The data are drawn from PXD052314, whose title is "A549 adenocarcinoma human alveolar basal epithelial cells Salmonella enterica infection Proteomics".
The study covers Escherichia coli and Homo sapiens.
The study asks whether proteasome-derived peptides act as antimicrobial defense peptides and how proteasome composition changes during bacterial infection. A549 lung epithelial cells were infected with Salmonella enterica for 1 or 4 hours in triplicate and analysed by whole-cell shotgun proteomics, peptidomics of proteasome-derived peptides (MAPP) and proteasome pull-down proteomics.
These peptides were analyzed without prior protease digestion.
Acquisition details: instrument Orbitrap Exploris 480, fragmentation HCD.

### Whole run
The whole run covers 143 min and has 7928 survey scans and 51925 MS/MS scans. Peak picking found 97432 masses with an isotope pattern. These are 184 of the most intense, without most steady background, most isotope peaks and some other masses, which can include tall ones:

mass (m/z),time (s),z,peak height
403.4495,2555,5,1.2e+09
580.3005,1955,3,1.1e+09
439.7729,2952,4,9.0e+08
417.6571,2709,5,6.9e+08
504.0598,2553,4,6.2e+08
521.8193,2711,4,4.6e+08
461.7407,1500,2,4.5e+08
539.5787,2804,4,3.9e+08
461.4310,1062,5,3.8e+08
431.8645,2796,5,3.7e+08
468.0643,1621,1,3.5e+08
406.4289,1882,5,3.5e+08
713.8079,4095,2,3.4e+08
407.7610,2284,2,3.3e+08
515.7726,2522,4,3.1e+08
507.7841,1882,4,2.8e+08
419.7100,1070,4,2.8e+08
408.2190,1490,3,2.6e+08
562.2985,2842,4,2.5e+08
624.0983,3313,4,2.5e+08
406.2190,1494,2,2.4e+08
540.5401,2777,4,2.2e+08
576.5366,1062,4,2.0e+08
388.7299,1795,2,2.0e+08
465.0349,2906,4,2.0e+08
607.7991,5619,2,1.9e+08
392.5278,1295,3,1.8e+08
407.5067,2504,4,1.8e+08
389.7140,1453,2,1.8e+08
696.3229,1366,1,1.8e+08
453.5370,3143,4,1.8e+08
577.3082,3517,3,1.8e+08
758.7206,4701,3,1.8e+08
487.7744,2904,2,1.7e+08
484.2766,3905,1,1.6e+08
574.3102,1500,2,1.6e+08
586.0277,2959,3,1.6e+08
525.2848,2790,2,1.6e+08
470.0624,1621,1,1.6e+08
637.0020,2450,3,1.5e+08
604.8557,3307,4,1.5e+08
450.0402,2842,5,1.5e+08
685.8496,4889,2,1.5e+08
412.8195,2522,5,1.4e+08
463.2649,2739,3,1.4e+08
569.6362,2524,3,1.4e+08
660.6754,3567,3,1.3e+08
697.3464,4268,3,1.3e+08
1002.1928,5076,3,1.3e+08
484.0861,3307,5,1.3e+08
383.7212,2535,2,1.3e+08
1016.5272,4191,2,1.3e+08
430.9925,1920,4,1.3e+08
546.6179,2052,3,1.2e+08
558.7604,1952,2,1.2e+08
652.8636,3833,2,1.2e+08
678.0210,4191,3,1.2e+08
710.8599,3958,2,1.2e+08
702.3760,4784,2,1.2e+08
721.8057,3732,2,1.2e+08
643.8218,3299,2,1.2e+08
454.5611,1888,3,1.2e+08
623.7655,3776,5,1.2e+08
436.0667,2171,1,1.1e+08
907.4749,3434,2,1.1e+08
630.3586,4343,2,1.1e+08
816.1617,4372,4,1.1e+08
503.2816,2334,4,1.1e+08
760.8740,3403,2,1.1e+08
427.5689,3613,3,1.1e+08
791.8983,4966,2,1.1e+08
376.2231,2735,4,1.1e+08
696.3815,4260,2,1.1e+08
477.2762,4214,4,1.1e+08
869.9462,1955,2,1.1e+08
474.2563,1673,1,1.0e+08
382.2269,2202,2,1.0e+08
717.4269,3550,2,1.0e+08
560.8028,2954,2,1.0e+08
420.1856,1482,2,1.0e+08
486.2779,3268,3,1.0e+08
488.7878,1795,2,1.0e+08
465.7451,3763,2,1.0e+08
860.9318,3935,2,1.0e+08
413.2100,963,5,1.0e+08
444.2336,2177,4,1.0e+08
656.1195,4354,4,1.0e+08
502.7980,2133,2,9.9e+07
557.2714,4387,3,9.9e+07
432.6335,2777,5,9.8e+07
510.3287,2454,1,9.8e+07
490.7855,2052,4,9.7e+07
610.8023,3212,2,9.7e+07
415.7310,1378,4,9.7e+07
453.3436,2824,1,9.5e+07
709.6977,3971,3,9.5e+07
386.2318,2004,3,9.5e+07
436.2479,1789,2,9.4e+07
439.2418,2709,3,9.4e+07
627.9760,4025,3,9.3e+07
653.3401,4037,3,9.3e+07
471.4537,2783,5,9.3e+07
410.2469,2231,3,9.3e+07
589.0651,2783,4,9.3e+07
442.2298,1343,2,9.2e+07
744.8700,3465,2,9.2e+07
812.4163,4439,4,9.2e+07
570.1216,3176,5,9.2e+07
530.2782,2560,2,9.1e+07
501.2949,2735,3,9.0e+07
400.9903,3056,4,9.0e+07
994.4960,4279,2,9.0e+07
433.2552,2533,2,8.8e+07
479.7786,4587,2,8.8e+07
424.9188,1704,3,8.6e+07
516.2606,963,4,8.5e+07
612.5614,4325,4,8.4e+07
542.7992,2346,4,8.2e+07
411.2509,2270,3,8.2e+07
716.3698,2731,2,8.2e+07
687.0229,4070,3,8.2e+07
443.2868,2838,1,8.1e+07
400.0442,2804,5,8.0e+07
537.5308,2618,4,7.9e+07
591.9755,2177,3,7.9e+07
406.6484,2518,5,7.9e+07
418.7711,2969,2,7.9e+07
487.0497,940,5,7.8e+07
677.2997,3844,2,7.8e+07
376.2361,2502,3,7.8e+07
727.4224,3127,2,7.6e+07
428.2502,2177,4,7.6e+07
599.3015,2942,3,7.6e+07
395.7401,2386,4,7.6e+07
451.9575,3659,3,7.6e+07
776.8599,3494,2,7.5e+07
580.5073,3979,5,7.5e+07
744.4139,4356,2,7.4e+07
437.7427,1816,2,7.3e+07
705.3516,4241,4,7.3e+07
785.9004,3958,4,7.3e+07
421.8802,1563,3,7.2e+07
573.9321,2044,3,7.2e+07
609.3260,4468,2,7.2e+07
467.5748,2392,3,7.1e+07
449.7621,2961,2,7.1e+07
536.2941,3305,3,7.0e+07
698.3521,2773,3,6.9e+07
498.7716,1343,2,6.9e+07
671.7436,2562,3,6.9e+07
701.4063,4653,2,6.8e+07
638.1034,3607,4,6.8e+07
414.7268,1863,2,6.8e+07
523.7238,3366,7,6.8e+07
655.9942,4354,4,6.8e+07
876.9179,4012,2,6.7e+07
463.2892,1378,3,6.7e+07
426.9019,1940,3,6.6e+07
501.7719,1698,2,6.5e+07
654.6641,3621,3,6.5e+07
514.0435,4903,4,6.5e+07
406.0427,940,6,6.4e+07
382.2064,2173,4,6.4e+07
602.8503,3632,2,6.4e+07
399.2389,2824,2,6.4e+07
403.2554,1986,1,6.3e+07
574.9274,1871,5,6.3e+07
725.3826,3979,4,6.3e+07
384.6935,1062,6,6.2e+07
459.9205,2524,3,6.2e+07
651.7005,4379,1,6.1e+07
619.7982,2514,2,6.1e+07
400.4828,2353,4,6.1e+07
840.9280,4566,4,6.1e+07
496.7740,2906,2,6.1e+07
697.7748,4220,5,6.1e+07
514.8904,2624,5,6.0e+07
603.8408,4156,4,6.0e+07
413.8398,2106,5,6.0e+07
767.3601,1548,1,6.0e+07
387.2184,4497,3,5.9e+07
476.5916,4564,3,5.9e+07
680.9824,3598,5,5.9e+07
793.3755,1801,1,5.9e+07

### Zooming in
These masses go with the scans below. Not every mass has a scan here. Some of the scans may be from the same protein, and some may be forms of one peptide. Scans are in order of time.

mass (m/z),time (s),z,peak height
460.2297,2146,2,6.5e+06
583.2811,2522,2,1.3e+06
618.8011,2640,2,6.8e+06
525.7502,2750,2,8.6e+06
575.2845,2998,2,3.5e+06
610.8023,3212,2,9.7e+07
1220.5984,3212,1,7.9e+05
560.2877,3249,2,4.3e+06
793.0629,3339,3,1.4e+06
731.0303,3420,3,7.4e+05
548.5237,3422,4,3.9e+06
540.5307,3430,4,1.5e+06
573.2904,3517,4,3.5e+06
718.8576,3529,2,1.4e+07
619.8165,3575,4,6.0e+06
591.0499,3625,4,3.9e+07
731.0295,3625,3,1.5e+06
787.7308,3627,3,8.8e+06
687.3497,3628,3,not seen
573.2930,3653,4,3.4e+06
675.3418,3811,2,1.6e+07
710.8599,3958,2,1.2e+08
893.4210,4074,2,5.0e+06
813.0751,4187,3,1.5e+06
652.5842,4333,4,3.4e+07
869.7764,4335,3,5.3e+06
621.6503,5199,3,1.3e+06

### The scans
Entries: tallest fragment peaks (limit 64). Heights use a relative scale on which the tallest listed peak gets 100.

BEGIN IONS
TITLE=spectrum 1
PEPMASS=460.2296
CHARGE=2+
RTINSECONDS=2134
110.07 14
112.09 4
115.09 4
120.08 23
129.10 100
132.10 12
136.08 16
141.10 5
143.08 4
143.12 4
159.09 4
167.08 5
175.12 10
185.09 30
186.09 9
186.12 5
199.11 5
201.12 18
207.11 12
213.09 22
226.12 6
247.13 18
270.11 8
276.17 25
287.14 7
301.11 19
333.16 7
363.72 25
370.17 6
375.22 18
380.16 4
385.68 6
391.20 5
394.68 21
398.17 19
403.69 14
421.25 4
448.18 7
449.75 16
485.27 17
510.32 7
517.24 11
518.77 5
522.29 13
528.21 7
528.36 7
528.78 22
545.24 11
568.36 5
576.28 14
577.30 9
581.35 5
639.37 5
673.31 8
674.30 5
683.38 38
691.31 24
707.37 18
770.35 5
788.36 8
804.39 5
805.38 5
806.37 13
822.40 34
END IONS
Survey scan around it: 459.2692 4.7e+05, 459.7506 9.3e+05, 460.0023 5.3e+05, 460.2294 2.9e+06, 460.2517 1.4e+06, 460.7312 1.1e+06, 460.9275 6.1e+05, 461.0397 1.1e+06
Annotated peaks:
y7 822.40
a2 185.09
imm. F 120.08
b2 213.09
b7 2+ 394.68
b4 398.17
internal DGQ 301.11
y2 247.13
y3 375.22
y6 707.37
y4 522.29
y1 132.10
a5 517.24
b5 545.24
b3 270.11
b7 788.36
internal DGQF 448.18
internal GQF 333.16
b5-NH3 528.21
a4 370.17
b7-H2O 2+ 385.68
y7-NH3 805.38
internal FKD 391.20
y7-H2O 804.39
b7-H2O 770.35
b4-H2O 380.16
ID: PDGQFKDI
Reliability: very strong
Source protein: Peroxiredoxin-1 (PRDX1, Q06830)

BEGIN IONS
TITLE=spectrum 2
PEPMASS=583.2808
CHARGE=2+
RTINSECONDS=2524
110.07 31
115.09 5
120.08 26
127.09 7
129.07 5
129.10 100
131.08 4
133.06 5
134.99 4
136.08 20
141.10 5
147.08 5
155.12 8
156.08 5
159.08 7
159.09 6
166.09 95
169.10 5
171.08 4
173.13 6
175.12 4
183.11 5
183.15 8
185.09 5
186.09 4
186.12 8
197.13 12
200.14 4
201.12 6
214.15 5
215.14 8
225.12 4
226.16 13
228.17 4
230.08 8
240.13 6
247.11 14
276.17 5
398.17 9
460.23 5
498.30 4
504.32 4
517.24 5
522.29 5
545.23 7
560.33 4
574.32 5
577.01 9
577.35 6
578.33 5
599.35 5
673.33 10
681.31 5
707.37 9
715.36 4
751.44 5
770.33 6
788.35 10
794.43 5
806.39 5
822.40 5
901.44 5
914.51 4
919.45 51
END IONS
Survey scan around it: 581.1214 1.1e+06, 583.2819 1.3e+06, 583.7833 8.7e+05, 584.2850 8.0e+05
Against scan 1, the neutral mass is about 246.10 Da heavier. Shared peaks include that scan's y4, y6 and y7.
Annotated peaks:
b8 919.45
imm. F 120.08
b2 247.11
y6 707.37
y4 522.29
b8 2+ 460.23
y7 822.40
b8-H2O 901.44
b2-CH4SO 183.11
ID: VM[Oxidation]PDGQFKDI
Reliability: very strong
Source protein: Peroxiredoxin-1 (PRDX1, Q06830)

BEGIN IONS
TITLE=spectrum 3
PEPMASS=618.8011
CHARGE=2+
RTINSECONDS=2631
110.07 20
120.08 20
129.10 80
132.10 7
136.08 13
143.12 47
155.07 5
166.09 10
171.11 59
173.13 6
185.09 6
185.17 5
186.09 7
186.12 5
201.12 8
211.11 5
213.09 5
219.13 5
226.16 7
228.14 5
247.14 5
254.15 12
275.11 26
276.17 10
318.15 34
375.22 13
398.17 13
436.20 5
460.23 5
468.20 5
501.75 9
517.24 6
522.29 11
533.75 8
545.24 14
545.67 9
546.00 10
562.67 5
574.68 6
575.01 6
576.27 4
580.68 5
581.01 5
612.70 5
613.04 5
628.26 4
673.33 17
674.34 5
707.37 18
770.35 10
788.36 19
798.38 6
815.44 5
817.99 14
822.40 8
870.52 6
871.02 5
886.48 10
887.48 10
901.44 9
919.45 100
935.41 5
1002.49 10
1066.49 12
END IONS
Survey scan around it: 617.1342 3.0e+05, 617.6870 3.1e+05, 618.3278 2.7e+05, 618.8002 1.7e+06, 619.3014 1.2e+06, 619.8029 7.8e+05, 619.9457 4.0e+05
Compared with scan 2, this peptide measures about 71.04 Da heavier. Shared peaks include scan 2's y4, y6 and y7. Shifted by that mass: scan 2's b2 to 318.15 (b3 here).
Annotated peaks:
y8 919.45
b2 171.11
a2 143.12
b3 318.15
imm. F 120.08
y6 707.37
internal PDGQFK 673.33
internal PDGQF 545.24
internal PDGQ 398.17
y3 375.22
y9 1066.49
b3-CH4SO 254.15
y4 522.29
y9-CH4SO 1002.49
internal FK 276.17
y8-H2O 901.44
y9-CH4SO 2+ 501.75
y7 822.40
y9 2+ 533.75
y1 132.10
internal GQ 186.09
internal PD-CO 185.09
b8-CH4SO 798.38
internal PD 213.09
y8 2+ 460.23
ID: AVM[Oxidation]PDGQFKDI
Reliability: very strong
Source protein: Peroxiredoxin-1 (PRDX1, Q06830)

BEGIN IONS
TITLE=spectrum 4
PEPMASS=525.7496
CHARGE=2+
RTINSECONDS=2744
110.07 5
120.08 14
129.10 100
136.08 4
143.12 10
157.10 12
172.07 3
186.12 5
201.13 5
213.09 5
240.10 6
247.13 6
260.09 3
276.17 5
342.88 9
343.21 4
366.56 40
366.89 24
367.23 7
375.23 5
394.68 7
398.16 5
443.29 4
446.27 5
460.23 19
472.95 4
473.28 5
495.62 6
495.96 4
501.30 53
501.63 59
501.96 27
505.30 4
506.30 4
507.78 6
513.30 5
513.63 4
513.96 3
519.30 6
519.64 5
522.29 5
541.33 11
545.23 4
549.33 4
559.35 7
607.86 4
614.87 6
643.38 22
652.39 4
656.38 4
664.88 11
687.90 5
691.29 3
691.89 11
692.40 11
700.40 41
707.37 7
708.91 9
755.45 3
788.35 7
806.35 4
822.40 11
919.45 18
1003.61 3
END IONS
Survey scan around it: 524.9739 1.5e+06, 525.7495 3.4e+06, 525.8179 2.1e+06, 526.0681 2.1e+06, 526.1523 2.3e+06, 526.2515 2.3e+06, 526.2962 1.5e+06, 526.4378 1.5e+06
Compared with scan 1, the neutral mass is about 131.04 Da heavier. Recurring here: that scan's y2, y3, y4, y6 and y7.
Annotated peaks:
y8 2+ 460.23
y8 919.45
imm. F 120.08
y7 822.40
y6 707.37
y2 247.13
y4 522.29
y3 375.23
ID: MPDGQFKDI
Reliability: strong
Source protein: Peroxiredoxin-1 (PRDX1, Q06830)

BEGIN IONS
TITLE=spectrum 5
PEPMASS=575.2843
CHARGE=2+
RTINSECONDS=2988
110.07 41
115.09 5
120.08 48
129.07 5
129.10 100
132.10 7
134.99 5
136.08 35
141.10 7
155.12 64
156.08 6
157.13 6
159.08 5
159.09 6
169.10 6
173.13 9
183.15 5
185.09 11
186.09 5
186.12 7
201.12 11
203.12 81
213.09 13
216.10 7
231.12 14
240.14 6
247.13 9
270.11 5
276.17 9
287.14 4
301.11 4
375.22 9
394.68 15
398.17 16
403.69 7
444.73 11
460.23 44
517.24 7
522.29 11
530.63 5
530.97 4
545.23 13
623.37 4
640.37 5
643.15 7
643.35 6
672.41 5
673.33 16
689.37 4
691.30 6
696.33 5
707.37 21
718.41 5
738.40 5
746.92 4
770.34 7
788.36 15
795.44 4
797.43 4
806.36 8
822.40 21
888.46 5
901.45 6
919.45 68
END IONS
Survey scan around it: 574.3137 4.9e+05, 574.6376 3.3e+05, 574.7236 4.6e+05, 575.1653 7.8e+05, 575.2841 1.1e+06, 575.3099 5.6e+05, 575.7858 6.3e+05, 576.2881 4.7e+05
Against scan 2, the neutral mass is about 15.99 Da lighter. The peaks in common include that scan's y4, y6 and y7. Shifted by that mass: scan 2's b2 to 231.12.
Annotated peaks:
a2 203.12
y8 919.45
imm. F 120.08
y8 2+ 460.23
y7 822.40
y6 707.37
internal PDGQ 398.17
internal PDGQFK 673.33
b2 231.12
internal PDGQF 545.23
y4 522.29
y3 375.22
y2 247.13
y9-NH3 2+ 517.24
y1 132.10
y8-H2O 901.45
internal PDG 270.11
internal DGQ 301.11
ID: VMPDGQFKDI
Reliability: very strong
Source protein: Peroxiredoxin-1 (PRDX1, Q06830)

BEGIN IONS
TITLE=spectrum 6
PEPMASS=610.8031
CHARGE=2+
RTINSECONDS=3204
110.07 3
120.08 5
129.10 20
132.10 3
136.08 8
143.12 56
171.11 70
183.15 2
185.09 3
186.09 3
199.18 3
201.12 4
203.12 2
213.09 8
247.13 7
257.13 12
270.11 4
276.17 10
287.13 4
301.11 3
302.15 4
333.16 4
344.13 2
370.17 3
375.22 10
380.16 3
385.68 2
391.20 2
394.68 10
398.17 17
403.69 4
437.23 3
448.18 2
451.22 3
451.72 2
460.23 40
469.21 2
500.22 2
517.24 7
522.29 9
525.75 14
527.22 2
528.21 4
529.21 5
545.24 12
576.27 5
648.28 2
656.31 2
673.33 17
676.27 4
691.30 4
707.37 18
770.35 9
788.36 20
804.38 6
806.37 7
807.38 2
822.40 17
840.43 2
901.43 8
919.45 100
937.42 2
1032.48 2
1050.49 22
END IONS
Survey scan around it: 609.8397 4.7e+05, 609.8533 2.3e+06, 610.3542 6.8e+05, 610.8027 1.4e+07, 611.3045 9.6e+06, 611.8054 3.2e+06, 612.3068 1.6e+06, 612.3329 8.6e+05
Against scan 3, the neutral mass is about 16.00 Da lighter. Shared peaks include scan 3's b2, y1, y3, y4, y6, y7, y8 and y8 2+. Shifted by that mass, divided by the ion's charge: that scan's b3 to 302.15, y9 to 1050.49, y9 2+ to 525.75.
Annotated peaks:
y8 919.45
b2 171.11
a2 143.12
y8 2+ 460.23
y9 1050.49
y6 707.37
internal PDGQ 398.17
internal PDGQFK 673.33
y7 822.40
y9 2+ 525.75
internal PDGQF 545.24
internal FK 276.17
y3 375.22
y4 522.29
internal PD 213.09
y8-H2O 901.43
y9-NH3 2+ 517.24
y2 247.13
imm. F 120.08
internal PDG 270.11
b3 302.15
internal GQF 333.16
internal DGQ 301.11
y1 132.10
y8-H2O 2+ 451.22
internal PD-CO 185.09
internal GQ 186.09
y9-H2O 1032.48
internal FKD 391.20
y8-NH3 2+ 451.72
internal DGQF 448.18
internal MPD 344.13
ID: AVMPDGQFKDI
Reliability: very strong
Source protein: Peroxiredoxin-1 (PRDX1, Q06830)

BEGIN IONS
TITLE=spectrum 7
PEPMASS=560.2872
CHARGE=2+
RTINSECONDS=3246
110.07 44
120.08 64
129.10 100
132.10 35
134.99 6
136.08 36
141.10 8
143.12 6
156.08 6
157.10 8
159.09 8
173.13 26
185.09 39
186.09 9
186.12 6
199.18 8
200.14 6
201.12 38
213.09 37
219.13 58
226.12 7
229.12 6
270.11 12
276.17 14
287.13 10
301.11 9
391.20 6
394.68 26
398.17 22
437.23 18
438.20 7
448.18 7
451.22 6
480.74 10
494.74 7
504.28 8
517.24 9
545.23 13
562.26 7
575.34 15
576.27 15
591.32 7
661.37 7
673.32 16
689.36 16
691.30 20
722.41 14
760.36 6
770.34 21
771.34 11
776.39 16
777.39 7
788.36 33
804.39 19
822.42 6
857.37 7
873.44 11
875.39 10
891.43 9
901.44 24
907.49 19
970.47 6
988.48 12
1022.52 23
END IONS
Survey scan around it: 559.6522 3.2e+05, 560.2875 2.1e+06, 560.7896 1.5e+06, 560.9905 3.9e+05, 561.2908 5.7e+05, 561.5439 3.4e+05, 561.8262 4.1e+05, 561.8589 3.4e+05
Relative to scan 1, the neutral mass is about 200.12 Da heavier. Recurring here: scan 1's b2, b3, b4, b5, b7, b7 2+ and y1. Moved by the same mass: that scan's y3 to 575.34 (y5 here), y4 to 722.41 (y6 here), y6 to 907.49 (y8 here), y7 to 1022.52 (y9 here).
Annotated peaks:
imm. F 120.08
y2 219.13
a2 185.09
y2-H2O 201.12
b2 213.09
y1 132.10
b7 788.36
b7 2+ 394.68
b8 901.44
y9 1022.52
b4 398.17
b7-H2O 770.34
y8 907.49
y5 575.34
y6 722.41
internal FK 276.17
b5 545.23
b9 988.48
b3 270.11
b7-NH3 771.34
internal GQ 186.09
internal DGQ 301.11
internal FKDI 504.28
b9 2+ 494.74
internal DGQF 448.18
b8 2+ 451.22
internal DI 229.12
b9-H2O 970.47
internal FKD 391.20
ID: PDGQFKDISL
Reliability: very strong
Source protein: Peroxiredoxin-1 (PRDX1, Q06830)

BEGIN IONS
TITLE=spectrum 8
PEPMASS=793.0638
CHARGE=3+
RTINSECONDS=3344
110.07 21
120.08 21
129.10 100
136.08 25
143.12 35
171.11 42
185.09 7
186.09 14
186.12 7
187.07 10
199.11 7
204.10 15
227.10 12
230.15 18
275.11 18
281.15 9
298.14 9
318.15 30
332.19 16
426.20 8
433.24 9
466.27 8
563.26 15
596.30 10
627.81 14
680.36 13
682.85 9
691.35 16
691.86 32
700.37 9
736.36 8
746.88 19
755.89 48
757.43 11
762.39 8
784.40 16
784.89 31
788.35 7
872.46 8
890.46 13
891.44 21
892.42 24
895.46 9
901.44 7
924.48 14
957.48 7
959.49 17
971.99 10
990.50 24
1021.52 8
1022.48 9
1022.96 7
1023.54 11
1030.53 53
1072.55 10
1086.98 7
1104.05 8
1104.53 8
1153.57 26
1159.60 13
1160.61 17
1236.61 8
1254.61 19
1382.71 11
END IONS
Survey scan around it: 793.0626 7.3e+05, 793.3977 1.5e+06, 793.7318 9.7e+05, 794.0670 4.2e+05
Compared with scan 3, this peptide measures about 1140.58 Da heavier. Recurring here: scan 3's b2 and b3. Moved by the same mass, divided by the ion's charge: that scan's y8 2+ to 1030.53 (y18 2+ here), y9 2+ to 1104.05 (y19 2+ here).
Annotated peaks:
y18 2+ 1030.53
b2 171.11
a2 143.12
b3 318.15
y20 2+ 1153.57
imm. Y 136.08
b16 2+ 892.42
imm. F 120.08
y10 M+1 1160.61
y8 959.49
y16 2+ 924.48
y10 1159.60
y6 757.43
y2 281.15
y18-H2O 2+ 1021.52
y4 466.27
y19 3+ 736.36
y19 2+ 1104.05
y7 872.46
ID: AVM[Oxidation]PDGQFKDISLSDYKGKYV
Reliability: very strong
Source protein: Peroxiredoxin-1 (PRDX1, Q06830)

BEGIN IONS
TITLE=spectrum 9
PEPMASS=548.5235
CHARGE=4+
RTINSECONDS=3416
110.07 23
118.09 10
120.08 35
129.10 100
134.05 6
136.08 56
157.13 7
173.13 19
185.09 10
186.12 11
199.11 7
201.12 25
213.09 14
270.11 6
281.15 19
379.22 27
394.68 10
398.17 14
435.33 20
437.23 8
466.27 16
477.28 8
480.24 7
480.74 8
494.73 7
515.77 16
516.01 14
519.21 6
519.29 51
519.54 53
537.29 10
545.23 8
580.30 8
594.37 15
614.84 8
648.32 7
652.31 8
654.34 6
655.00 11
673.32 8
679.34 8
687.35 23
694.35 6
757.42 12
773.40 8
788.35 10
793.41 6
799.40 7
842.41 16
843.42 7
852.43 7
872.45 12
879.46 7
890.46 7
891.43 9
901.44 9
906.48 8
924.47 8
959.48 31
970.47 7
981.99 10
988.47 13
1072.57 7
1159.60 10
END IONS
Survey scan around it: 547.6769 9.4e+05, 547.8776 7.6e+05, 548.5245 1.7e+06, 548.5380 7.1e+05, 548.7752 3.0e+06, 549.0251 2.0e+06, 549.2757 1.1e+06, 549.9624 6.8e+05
Compared with scan 8, the neutral mass is about 186.10 Da lighter. Recurring here: scan 8's y2, y4, y6, y7, y8 and y10.
Annotated peaks:
imm. Y 136.08
imm. F 120.08
y8 959.48
y6 2+ 379.22
y18 3+ 687.35
y2 281.15
y4 466.27
y18 4+ 515.77
y18 4+ M+1 516.01
internal PDGQ 398.17
y7 872.45
y6 757.42
y17 3+ 655.00
y1 118.09
y10 1159.60
y17 2+ 981.99
internal YKGK 477.28
y10 2+ 580.30
y8 2+ M+1 480.74
y9 1072.57
y8 2+ 480.24
internal PDG 270.11
ID: MPDGQFKDISLSDYKGKYV
Reliability: very strong
Source protein: Peroxiredoxin-1 (PRDX1, Q06830)

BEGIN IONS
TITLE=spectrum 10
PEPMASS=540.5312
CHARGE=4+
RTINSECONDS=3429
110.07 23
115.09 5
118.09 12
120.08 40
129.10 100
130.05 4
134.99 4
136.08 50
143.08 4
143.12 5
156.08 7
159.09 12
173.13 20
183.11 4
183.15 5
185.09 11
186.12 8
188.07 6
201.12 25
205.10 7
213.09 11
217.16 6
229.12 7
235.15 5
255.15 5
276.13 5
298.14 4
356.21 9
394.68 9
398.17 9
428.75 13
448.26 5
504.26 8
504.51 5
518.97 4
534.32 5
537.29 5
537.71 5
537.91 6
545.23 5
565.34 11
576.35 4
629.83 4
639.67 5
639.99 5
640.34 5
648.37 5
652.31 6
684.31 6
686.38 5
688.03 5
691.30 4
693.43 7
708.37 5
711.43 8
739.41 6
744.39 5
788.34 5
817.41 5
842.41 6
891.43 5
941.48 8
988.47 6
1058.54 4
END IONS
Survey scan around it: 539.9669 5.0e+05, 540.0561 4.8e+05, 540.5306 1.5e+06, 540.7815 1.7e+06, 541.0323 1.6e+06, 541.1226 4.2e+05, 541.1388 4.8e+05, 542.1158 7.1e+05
Relative to scan 7, the neutral mass is about 1039.54 Da heavier. Recurring here: that scan's b2, b4, b5, b7, b7 2+ and b9.
Annotated peaks:
imm. Y 136.08
imm. F 120.08
y7 2+ 428.75
y1 118.09
y5 565.34
a2 185.09
b2 213.09
b4 398.17
b7 2+ 394.68
y6 693.43
b12 2+ 652.31
y2 217.16
b9 988.47
y18 3+ 688.03
internal GKYV 448.26
b7 788.34
y12 2+ 686.38
b5 545.23
y11 2+ 629.83
y9 1058.54
ID: PDGQFKDISLSDYKGKYVV
Reliability: very strong
Source protein: Peroxiredoxin-1 (PRDX1, Q06830)

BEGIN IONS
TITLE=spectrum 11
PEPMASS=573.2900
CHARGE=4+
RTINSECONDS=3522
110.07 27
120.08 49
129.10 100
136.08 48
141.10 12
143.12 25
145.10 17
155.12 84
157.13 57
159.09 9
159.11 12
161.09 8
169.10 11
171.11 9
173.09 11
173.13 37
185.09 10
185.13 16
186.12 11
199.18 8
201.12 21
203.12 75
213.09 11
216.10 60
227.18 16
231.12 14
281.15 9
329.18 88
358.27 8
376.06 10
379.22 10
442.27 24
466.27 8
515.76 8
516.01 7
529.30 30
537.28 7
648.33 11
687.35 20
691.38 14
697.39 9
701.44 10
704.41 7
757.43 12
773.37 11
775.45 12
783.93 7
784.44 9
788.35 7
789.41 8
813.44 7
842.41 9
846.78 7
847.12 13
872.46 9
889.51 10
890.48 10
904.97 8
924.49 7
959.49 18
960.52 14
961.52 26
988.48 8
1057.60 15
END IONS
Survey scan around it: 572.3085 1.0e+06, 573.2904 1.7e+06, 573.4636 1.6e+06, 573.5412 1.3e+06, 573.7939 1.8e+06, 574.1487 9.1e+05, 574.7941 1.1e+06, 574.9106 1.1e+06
Compared with scan 9, the neutral mass is about 99.07 Da heavier. Recurring here: scan 9's y2, y4, y6, y6 2+, y7, y8, y18 3+ and y18 4+.
Annotated peaks:
a2 203.12
imm. F 120.08
imm. Y 136.08
y18 3+ 687.35
y8 959.49
b2 231.12
y6 757.43
y6 2+ 379.22
y2 281.15
y7 872.46
y4 466.27
y18 4+ 515.76
y16 2+ 924.49
y18 4+ M+1 516.01
ID: VMPDGQFKDISLSDYKGKYV
Reliability: strong
Source protein: Peroxiredoxin-1 (PRDX1, Q06830)

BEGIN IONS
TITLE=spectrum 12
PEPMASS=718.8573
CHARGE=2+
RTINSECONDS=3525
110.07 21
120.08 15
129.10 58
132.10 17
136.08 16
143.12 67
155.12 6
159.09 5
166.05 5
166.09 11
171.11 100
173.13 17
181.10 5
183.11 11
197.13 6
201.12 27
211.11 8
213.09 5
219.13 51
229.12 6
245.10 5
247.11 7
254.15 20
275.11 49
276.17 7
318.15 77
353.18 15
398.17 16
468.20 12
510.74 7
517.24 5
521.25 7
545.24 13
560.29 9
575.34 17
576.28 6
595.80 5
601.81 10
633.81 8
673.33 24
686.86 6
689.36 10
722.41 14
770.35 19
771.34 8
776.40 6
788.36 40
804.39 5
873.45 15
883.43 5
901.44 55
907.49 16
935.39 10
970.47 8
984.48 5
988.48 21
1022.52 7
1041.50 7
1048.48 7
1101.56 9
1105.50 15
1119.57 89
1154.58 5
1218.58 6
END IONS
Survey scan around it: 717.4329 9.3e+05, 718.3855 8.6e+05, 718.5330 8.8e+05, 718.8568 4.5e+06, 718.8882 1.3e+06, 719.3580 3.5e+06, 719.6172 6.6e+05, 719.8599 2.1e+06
Compared with scan 3, this peptide measures about 200.11 Da heavier. Recurring here: that scan's b2, b3 and y1. Moved by the same mass: scan 3's y3 to 575.34 (y5 here), y4 to 722.41 (y6 here), y6 to 907.49 (y8 here), y7 to 1022.52 (y9 here), y8 to 1119.57 (y10 here).
Annotated peaks:
b2 171.11
y10 1119.57
b3 318.15
a2 143.12
y2 219.13
y2-H2O 201.12
internal PDGQFK 673.33
b3-CH4SO 254.15
y1 132.10
y5 575.34
y8 907.49
internal PDGQ 398.17
b10 1105.50
imm. F 120.08
y6 722.41
internal PDGQF 545.24
y11-CH4SO 2+ 601.81
y10-H2O 1101.56
y10 2+ 560.29
y11 2+ 633.81
internal VM[Oxidation] 247.11
b10-CH4SO 1041.50
internal FK 276.17
y9 1022.52
b11 1218.58
parent-CH4SO 2+ 686.86
internal DI 229.12
internal PD 213.09
b11-CH4SO 1154.58
internal M[Oxidation]P 245.10
ID: AVM[Oxidation]PDGQFKDISL
Reliability: very strong
Source protein: Peroxiredoxin-1 (PRDX1, Q06830)

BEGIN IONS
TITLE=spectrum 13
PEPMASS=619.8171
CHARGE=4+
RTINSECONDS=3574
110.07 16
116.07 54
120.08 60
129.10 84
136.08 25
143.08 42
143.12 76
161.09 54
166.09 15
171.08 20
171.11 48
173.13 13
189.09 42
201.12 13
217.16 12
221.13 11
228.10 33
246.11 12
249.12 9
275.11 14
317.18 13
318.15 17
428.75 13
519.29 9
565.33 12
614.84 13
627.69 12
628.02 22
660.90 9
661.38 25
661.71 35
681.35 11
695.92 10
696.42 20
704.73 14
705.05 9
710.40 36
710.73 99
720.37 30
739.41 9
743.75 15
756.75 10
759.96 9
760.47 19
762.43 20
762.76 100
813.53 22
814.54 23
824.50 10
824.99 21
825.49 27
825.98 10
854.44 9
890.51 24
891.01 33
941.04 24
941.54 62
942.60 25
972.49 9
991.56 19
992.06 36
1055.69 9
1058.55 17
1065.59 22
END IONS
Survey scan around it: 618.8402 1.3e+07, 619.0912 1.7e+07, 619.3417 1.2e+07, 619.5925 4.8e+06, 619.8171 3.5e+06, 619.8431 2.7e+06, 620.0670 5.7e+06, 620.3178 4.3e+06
Relative to scan 8, this peptide measures about 99.07 Da heavier. The peaks in common include that scan's b2 and b3. Shifted by that mass: that scan's y4 to 565.33 (y5 here), y8 to 1058.55 (y9 here).
Annotated peaks:
a2 143.12
imm. F 120.08
b2 171.11
y19 3+ 720.37
imm. Y 136.08
b3 318.15
y9 1058.55
y7 2+ 428.75
y5 565.33
y2 217.16
ID: AVM[Oxidation]PDGQFKDISLSDYKGKYVV
Reliability: strong
Source protein: Peroxiredoxin-1 (PRDX1, Q06830)

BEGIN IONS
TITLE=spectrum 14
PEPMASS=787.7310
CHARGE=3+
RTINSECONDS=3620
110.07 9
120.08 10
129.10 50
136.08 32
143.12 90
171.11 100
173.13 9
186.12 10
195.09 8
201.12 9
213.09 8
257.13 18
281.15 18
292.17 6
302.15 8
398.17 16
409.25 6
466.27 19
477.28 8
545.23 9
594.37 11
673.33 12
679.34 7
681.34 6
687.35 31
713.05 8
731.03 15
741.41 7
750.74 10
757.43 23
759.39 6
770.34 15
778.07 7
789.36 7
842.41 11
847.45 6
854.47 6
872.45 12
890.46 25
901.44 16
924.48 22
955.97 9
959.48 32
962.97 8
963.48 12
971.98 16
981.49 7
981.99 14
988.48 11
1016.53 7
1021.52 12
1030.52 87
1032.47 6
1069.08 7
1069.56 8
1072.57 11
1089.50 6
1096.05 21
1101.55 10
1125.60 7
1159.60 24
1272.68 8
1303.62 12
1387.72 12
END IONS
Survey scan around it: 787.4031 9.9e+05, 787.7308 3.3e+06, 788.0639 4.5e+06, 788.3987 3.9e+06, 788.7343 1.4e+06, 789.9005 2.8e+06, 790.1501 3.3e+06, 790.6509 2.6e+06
Compared with scan 8, the neutral mass is about 16.00 Da lighter. The peaks in common include that scan's y2, y4, y6, y7, y8, y10, y16 2+ and y18 2+. Shifted by that mass, divided by the ion's charge: scan 8's b3 to 302.15, y19 2+ to 1096.05, y19 3+ to 731.03.
Annotated peaks:
b2 171.11
a2 143.12
y18 2+ 1030.52
y8 959.48
imm. Y 136.08
y18 3+ 687.35
y10 1159.60
y6 757.43
y16 2+ 924.48
y19 2+ 1096.05
y4 466.27
y2 281.15
internal PDGQ 398.17
y19 3+ 731.03
y17 2+ 981.99
y7 872.45
y18-H2O 2+ 1021.52
internal PDGQFK 673.33
y12 1387.72
y9 1072.57
y5 594.37
internal KG 186.12
imm. F 120.08
internal PDGQF 545.23
internal IS-CO 173.13
internal IS 201.12
internal PD 213.09
b3 302.15
internal YKGK 477.28
y11 1272.68
y3 409.25
internal YK 292.17
b10 1089.50
ID: AVMPDGQFKDISLSDYKGKYV
Reliability: very strong
Source protein: Peroxiredoxin-1 (PRDX1, Q06830)

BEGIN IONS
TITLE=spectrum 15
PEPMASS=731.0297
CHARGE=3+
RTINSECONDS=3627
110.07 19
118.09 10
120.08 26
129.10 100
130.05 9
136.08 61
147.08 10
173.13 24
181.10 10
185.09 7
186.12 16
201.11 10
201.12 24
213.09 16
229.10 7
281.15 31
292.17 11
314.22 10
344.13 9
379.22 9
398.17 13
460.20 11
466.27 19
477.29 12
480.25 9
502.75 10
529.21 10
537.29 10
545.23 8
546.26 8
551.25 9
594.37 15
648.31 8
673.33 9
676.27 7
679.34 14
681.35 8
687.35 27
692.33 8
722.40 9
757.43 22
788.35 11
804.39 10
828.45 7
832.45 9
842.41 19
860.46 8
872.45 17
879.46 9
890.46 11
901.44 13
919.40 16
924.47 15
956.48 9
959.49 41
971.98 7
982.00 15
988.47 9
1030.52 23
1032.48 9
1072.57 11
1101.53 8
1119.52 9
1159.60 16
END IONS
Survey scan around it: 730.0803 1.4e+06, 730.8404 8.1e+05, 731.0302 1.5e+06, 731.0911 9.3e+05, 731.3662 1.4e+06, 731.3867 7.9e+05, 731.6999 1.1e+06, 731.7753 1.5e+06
Same neutral mass as scan 9, at another charge, but 4 min later. Recurring here: that scan's y6 2+, y7, y8, y8 2+, y9, y10, y17 2+ and y18 3+.
Annotated peaks:
imm. Y 136.08
y8 959.49
y2 281.15
y18 3+ 687.35
imm. F 120.08
internal IS 201.12
internal IS-CO 173.13
y18 2+ 1030.52
y6 757.43
y4 466.27
y7 872.45
internal KG 186.12
y10 1159.60
b8 919.40
internal PD 213.09
y17 2+ 982.00
y16 2+ 924.47
internal PDGQ 398.17
internal YKGK 477.29
b8 2+ 460.20
internal YK 292.17
y9 1072.57
a2 201.11
internal KGK 314.22
b5 529.21
y1 118.09
b3 344.13
y6 2+ 379.22
b10 1119.52
y8 2+ 480.25
internal PDGQFK 673.33
b10-H2O 2+ 551.25
b9 1032.48
internal PDGQF 545.23
internal PD-CO 185.09
ID: MPDGQFKDISLSDYKGKYV
Reliability: very strong
Source protein: Peroxiredoxin-1 (PRDX1, Q06830)

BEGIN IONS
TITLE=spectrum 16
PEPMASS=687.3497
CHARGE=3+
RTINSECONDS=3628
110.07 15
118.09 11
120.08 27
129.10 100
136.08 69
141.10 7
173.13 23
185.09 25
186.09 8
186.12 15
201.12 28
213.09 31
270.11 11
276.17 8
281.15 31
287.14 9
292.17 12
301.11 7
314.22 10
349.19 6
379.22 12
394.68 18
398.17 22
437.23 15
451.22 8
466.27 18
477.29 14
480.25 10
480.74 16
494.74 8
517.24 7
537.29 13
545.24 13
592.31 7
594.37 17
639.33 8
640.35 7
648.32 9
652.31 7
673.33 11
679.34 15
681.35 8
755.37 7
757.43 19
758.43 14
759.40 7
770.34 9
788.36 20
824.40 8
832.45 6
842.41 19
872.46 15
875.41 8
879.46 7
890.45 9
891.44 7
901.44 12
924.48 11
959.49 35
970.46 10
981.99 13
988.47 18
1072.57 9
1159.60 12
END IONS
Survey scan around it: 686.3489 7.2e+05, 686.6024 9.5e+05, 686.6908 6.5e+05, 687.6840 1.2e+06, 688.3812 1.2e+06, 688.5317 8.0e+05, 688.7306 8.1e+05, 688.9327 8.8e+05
Compared with scan 10, the neutral mass is about 99.07 Da lighter. Recurring here: scan 10's b2, b4, b5, b7, b7 2+, b9, b12 2+ and y1. Shifted by that mass, divided by the ion's charge: scan 10's y5 to 466.27 (y4 here), y6 to 594.37 (y5 here), y7 2+ to 379.22 (y6 2+ here), y9 to 959.49 (y8 here).
Annotated peaks:
imm. Y 136.08
y8 959.49
y2 281.15
b2 213.09
internal IS 201.12
imm. F 120.08
a2 185.09
internal IS-CO 173.13
b4 398.17
b7 788.36
y6 757.43
y4 466.27
b7 2+ 394.68
b9 988.47
y5 594.37
y7 872.46
internal KG 186.12
internal YKGK 477.29
y17 2+ 981.99
b5 545.24
y10 1159.60
y6 2+ 379.22
internal YK 292.17
b8 901.44
b3 270.11
b6 673.33
y1 118.09
y16 2+ 924.48
internal KGK 314.22
b9-H2O 970.46
y8 2+ 480.25
b7-H2O 770.34
y9 1072.57
b16 2+ 890.45
b9 2+ 494.74
internal FK 276.17
b8 2+ 451.22
internal GQ 186.09
parent-H2O 3+ 681.35
b12 2+ 652.31
a5 517.24
internal DGQ 301.11
internal YKG 349.19
ID: PDGQFKDISLSDYKGKYV
Reliability: very strong
Source protein: Peroxiredoxin-1 (PRDX1, Q06830)

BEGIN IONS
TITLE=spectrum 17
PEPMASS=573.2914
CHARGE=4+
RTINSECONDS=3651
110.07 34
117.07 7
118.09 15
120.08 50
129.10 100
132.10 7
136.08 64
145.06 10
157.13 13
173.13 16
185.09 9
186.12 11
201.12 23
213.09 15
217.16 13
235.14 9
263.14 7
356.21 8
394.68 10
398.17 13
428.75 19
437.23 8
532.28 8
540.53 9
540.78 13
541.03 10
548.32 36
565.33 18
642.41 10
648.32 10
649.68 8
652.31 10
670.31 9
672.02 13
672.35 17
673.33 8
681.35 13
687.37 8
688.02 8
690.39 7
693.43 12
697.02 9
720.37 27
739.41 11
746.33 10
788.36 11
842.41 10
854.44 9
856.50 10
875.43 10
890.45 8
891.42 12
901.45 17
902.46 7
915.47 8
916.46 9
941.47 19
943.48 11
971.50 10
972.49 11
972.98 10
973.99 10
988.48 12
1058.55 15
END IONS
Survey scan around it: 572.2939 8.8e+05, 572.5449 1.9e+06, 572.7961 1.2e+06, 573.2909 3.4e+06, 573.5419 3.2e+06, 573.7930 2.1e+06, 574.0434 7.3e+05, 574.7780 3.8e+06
Relative to scan 15, this peptide measures about 99.07 Da heavier. Recurring here: that scan's y1. Moved by the same mass, divided by the ion's charge: scan 15's y4 to 565.33 (y5 here), y6 to 856.50 (y7 here), y6 2+ to 428.75 (y7 2+ here), y7 to 971.50 (y8 here), y8 to 1058.55 (y9 here).
Annotated peaks:
imm. Y 136.08
imm. F 120.08
y5-NH3 548.32
y19 3+ 720.37
y7 2+ 428.75
y5 565.33
y9 1058.55
y1 118.09
internal PDGQ 398.17
y19 4+ M+1 540.78
y2 217.16
y6 693.43
y19 4+ M+2 541.03
y8 971.50
y7 856.50
y19 4+ 540.53
internal PDGQFK 673.33
y18 3+ 688.02
y17 3+ 649.68
ID: MPDGQFKDISLSDYKGKYVV
Reliability: very strong
Source protein: Peroxiredoxin-1 (PRDX1, Q06830)

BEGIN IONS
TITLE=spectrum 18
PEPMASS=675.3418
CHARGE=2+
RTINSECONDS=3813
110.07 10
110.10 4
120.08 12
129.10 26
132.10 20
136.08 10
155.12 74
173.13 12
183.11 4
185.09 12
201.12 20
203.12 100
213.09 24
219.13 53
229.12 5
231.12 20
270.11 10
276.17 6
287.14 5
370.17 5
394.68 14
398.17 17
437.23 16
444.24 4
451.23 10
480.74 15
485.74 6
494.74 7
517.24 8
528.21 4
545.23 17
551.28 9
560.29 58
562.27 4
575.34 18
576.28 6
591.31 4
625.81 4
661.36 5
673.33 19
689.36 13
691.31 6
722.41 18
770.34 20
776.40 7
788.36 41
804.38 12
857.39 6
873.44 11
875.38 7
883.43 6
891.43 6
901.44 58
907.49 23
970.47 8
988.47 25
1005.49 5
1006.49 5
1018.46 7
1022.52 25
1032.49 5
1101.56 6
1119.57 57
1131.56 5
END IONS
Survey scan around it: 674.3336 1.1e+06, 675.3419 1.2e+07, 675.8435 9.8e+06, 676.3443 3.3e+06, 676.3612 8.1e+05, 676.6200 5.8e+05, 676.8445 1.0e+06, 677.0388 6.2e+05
Against scan 5, the neutral mass is about 200.12 Da heavier. Recurring here: scan 5's b2 and y1. Moved by the same mass: scan 5's y3 to 575.34 (y5 here), y4 to 722.41 (y6 here), y6 to 907.49 (y8 here), y7 to 1022.52 (y9 here), y8 to 1119.57 (y10 here).
Annotated peaks:
a2 203.12
y10 2+ 560.29
y10 1119.57
y2 219.13
y9 1022.52
internal PD 213.09
y8 907.49
b2 231.12
y1 132.10
y2-H2O 201.12
internal PDGQFK 673.33
y6 722.41
y5 575.34
internal PDGQF 545.23
internal PDGQ 398.17
internal PD-CO 185.09
imm. F 120.08
internal PDG 270.11
y10-H2O 2+ 551.28
b9 1018.46
y10-H2O 1101.56
internal FK 276.17
y9-NH3 M+1 1006.49
y9-NH3 1005.49
internal DI 229.12
internal KDIS 444.24
y11 2+ 625.81
ID: VMPDGQFKDISL
Reliability: very strong
Source protein: Peroxiredoxin-1 (PRDX1, Q06830)

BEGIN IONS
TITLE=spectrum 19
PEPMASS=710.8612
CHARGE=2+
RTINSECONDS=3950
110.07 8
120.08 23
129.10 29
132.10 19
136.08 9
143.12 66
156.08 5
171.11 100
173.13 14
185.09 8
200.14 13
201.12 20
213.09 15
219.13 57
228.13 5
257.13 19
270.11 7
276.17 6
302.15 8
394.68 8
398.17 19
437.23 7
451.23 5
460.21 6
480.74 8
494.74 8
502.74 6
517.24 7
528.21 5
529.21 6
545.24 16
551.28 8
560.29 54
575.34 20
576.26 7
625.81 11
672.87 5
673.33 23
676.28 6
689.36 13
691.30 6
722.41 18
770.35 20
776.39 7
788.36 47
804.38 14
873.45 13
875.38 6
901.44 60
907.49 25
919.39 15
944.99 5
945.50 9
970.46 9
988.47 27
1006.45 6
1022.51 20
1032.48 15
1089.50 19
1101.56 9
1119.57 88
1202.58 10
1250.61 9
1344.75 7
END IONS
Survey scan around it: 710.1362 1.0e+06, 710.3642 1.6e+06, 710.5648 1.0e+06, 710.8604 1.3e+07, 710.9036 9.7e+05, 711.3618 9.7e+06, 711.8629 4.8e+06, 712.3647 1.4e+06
Compared with scan 12, the neutral mass is about 15.99 Da lighter. Shared peaks include that scan's y1, y2, y5, y6, y8, y9, y10 and y10 2+. Moved by the same mass, divided by the ion's charge: that scan's b3 to 302.15, b10 to 1089.50, b11 to 1202.58, y11 2+ to 625.81.
Annotated peaks:
b2 171.11
y10 1119.57
a2 143.12
y2 219.13
y10 2+ 560.29
y8 907.49
imm. F 120.08
internal PDGQFK 673.33
y2-H2O 201.12
y5 575.34
y9 1022.51
internal PDGQ 398.17
b10 1089.50
y1 132.10
y6 722.41
internal PDGQF 545.24
internal PD 213.09
y11 2+ 625.81
b11 1202.58
y11 1250.61
y10-H2O 1101.56
y10-H2O 2+ 551.28
b3 302.15
internal PD-CO 185.09
internal PDG 270.11
internal FK 276.17
ID: AVMPDGQFKDISL
Reliability: very strong
Source protein: Peroxiredoxin-1 (PRDX1, Q06830)

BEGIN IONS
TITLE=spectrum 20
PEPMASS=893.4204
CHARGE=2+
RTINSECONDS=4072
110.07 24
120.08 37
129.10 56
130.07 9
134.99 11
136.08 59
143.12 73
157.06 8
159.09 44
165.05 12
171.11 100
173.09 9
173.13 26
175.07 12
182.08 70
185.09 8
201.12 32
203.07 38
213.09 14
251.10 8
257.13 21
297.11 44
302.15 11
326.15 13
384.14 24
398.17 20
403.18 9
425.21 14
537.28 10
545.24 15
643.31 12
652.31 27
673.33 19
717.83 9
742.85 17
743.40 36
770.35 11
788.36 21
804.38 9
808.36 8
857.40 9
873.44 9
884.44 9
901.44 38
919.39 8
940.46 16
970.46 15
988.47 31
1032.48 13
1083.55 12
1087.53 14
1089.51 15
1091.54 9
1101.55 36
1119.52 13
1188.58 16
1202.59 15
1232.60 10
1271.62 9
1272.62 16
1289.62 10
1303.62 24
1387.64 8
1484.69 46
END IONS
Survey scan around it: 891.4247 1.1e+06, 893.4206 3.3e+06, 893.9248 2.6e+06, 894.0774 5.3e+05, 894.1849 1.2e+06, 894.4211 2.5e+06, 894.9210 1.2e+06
Against scan 19, the neutral mass is about 365.12 Da heavier. The peaks in common include that scan's b2, b3, b10 and b11. Shifted by that mass: that scan's y5 to 940.46 (y8 here), y6 to 1087.53 (y9 here), y8 to 1272.62 (y11 here), y9 to 1387.64 (y12 here), y10 to 1484.69 (y13 here).
Annotated peaks:
b2 171.11
a2 143.12
y1 182.08
imm. Y 136.08
y13 1484.69
y2 297.11
internal SD 203.07
imm. F 120.08
internal IS 201.12
internal IS-CO 173.13
y3 384.14
internal PDGQ 398.17
internal PDGQFK 673.33
y13 2+ 742.85
y8 940.46
y11 1272.62
b10 1089.51
b11 1202.59
internal PDGQF 545.24
y9 1087.53
internal PD 213.09
internal SD-CO 175.07
b3 302.15
b12 1289.62
b12-H2O 1271.62
internal SLSD 403.18
y14 2+ 808.36
internal PD-CO 185.09
y12 1387.64
ID: AVMPDGQFKDISLSDY
Reliability: very strong
Source protein: Peroxiredoxin-1 (PRDX1, Q06830)

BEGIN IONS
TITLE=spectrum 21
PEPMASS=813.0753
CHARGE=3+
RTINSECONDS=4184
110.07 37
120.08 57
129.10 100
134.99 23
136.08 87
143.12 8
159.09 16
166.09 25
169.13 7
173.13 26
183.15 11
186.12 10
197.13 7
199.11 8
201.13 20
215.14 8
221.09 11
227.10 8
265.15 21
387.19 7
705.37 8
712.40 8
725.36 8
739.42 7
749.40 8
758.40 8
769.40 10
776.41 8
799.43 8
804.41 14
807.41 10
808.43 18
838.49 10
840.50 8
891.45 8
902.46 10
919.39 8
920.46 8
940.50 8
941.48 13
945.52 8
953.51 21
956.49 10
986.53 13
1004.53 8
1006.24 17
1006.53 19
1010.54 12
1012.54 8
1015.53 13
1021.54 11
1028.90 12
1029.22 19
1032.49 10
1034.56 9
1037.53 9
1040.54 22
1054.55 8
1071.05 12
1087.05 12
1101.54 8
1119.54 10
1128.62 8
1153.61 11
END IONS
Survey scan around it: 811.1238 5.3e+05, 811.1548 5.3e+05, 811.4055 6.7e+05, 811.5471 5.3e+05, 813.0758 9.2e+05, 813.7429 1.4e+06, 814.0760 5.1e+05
Compared with scan 17, this peptide measures about 147.07 Da heavier. Moved by the same mass, divided by the ion's charge: scan 17's y1 to 265.15 (y2 here), y5 to 712.40 (y6 here), y6 to 840.50 (y7 here), y19 3+ to 769.40 (y20 3+ here).
Annotated peaks:
imm. Y 136.08
imm. F 120.08
y1 166.09
y2 265.15
y14-H2O 2+ 808.43
y8-NH3 986.53
y17-NH3 2+ 1010.54
b19 2+ 1087.05
y20 2+ 1153.61
b10 1119.54
y20 3+ 769.40
parent-NH3 3+ 807.41
b9 1032.49
y6 712.40
y9-NH3 1101.54
b8 919.39
y7 840.50
ID: MPDGQFKDISLSDYKGKYVVF
Reliability: strong
Source protein: Peroxiredoxin-1 (PRDX1, Q06830)

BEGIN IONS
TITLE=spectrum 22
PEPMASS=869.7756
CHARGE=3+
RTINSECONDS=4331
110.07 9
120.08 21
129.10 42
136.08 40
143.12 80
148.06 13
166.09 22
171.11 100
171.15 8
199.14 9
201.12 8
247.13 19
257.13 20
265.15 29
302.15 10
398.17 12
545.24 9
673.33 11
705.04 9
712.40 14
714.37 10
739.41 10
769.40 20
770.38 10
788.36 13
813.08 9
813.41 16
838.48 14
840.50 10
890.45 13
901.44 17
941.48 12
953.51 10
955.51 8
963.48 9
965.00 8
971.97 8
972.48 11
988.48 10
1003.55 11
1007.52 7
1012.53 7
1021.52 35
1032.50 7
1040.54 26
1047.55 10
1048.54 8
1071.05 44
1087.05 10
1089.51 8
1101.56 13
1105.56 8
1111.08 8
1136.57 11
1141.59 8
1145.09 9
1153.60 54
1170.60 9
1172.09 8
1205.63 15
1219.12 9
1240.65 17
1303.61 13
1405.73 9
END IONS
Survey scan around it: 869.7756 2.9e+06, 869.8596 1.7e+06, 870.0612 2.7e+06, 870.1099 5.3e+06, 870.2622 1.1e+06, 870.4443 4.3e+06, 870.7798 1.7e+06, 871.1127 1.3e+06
Compared with scan 21, this peptide measures about 170.10 Da heavier. Recurring here: scan 21's y1, y2, y6, y7, y20 2+ and y20 3+. Shifted by that mass, divided by the ion's charge: scan 21's b8 to 1089.51 (b10 here), b19 2+ to 1172.09 (b21 2+ here).
Annotated peaks:
b2 171.11
a2 143.12
y20 2+ 1153.60
imm. Y 136.08
y2 265.15
y1 166.09
imm. F 120.08
y20 3+ 769.40
y21 3+ M+1 813.41
y10 1205.63
y6 712.40
y9-NH3 1101.56
internal PDGQ 398.17
y8 1003.55
internal PDGQFK 673.33
b3 302.15
y18 2+ 1047.55
y7 840.50
internal PDGQF 545.24
y21 3+ 813.08
y12 1405.73
y21 2+ 1219.12
y20-NH3 2+ 1145.09
internal VV 199.14
b21 2+ 1172.09
b10 1089.51
internal IS 201.12
internal VV-CO 171.15
b19-NH3 2+ 1032.50
ID: AVMPDGQFKDISLSDYKGKYVVF
Reliability: very strong
Source protein: Peroxiredoxin-1 (PRDX1, Q06830)

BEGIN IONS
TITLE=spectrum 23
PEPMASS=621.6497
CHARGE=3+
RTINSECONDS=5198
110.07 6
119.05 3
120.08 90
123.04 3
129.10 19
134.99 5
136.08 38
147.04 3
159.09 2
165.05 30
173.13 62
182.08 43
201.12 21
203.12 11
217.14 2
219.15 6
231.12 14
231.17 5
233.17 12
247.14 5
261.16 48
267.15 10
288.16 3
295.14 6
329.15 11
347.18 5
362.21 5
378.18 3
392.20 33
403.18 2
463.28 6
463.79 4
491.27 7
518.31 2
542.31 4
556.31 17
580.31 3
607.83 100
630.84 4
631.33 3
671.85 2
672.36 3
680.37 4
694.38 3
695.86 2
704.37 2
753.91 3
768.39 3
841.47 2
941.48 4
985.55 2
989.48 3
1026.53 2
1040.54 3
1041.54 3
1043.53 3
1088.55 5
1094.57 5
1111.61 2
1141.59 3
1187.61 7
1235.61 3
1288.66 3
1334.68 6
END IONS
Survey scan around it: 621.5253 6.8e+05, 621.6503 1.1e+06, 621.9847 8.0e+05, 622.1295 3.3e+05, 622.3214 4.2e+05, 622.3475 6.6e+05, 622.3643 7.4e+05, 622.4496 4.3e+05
Annotated peaks:
imm. F 120.08
a2 173.13
y1 182.08
imm. Y 136.08
b2 201.12
y2 329.15
b10 1141.59
b3 288.16
b4 403.18
ID: SLSDYKGKYVVFFFY
Reliability: very strong
Source protein: Peroxiredoxin-1 (PRDX1, Q06830)

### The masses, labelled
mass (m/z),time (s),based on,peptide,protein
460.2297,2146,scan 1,PDGQFKDI,PRDX1
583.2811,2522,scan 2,VM[Oxidation]PDGQFKDI,PRDX1
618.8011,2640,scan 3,AVM[Oxidation]PDGQFKDI,PRDX1
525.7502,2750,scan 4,MPDGQFKDI,PRDX1
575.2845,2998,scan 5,VMPDGQFKDI,PRDX1
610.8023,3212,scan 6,AVMPDGQFKDI,PRDX1
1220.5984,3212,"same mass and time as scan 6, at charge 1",AVMPDGQFKDI,PRDX1
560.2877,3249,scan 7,PDGQFKDISL,PRDX1
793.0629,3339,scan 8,AVM[Oxidation]PDGQFKDISLSDYKGKYV,PRDX1
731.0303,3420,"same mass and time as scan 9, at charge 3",MPDGQFKDISLSDYKGKYV,PRDX1
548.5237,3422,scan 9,MPDGQFKDISLSDYKGKYV,PRDX1
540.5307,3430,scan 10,PDGQFKDISLSDYKGKYVV,PRDX1
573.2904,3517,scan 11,VMPDGQFKDISLSDYKGKYV,PRDX1
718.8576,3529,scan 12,AVM[Oxidation]PDGQFKDISL,PRDX1
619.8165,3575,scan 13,AVM[Oxidation]PDGQFKDISLSDYKGKYVV,PRDX1
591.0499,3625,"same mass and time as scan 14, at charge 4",AVMPDGQFKDISLSDYKGKYV,PRDX1
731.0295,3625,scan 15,MPDGQFKDISLSDYKGKYV,PRDX1
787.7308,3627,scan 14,AVMPDGQFKDISLSDYKGKYV,PRDX1
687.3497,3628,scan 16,PDGQFKDISLSDYKGKYV,PRDX1
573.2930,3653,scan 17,MPDGQFKDISLSDYKGKYVV,PRDX1
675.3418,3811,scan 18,VMPDGQFKDISL,PRDX1
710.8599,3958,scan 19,AVMPDGQFKDISL,PRDX1
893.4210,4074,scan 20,AVMPDGQFKDISLSDY,PRDX1
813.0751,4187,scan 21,MPDGQFKDISLSDYKGKYVVF,PRDX1
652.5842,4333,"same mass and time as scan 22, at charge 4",AVMPDGQFKDISLSDYKGKYVVF,PRDX1
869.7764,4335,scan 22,AVMPDGQFKDISLSDYKGKYVVF,PRDX1
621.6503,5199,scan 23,SLSDYKGKYVVFFFY,PRDX1

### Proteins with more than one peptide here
- Scans 1, 2, 3, 4, 5, 6, 7, 8, 9, 10, 11, 12, 13, 14, 15, 16, 17, 18, 19, 20, 21, 22 and 23: 18 peptides of Peroxiredoxin-1 (PRDX1, Q06830). These scans cover residues 19-44 of its 199 residues.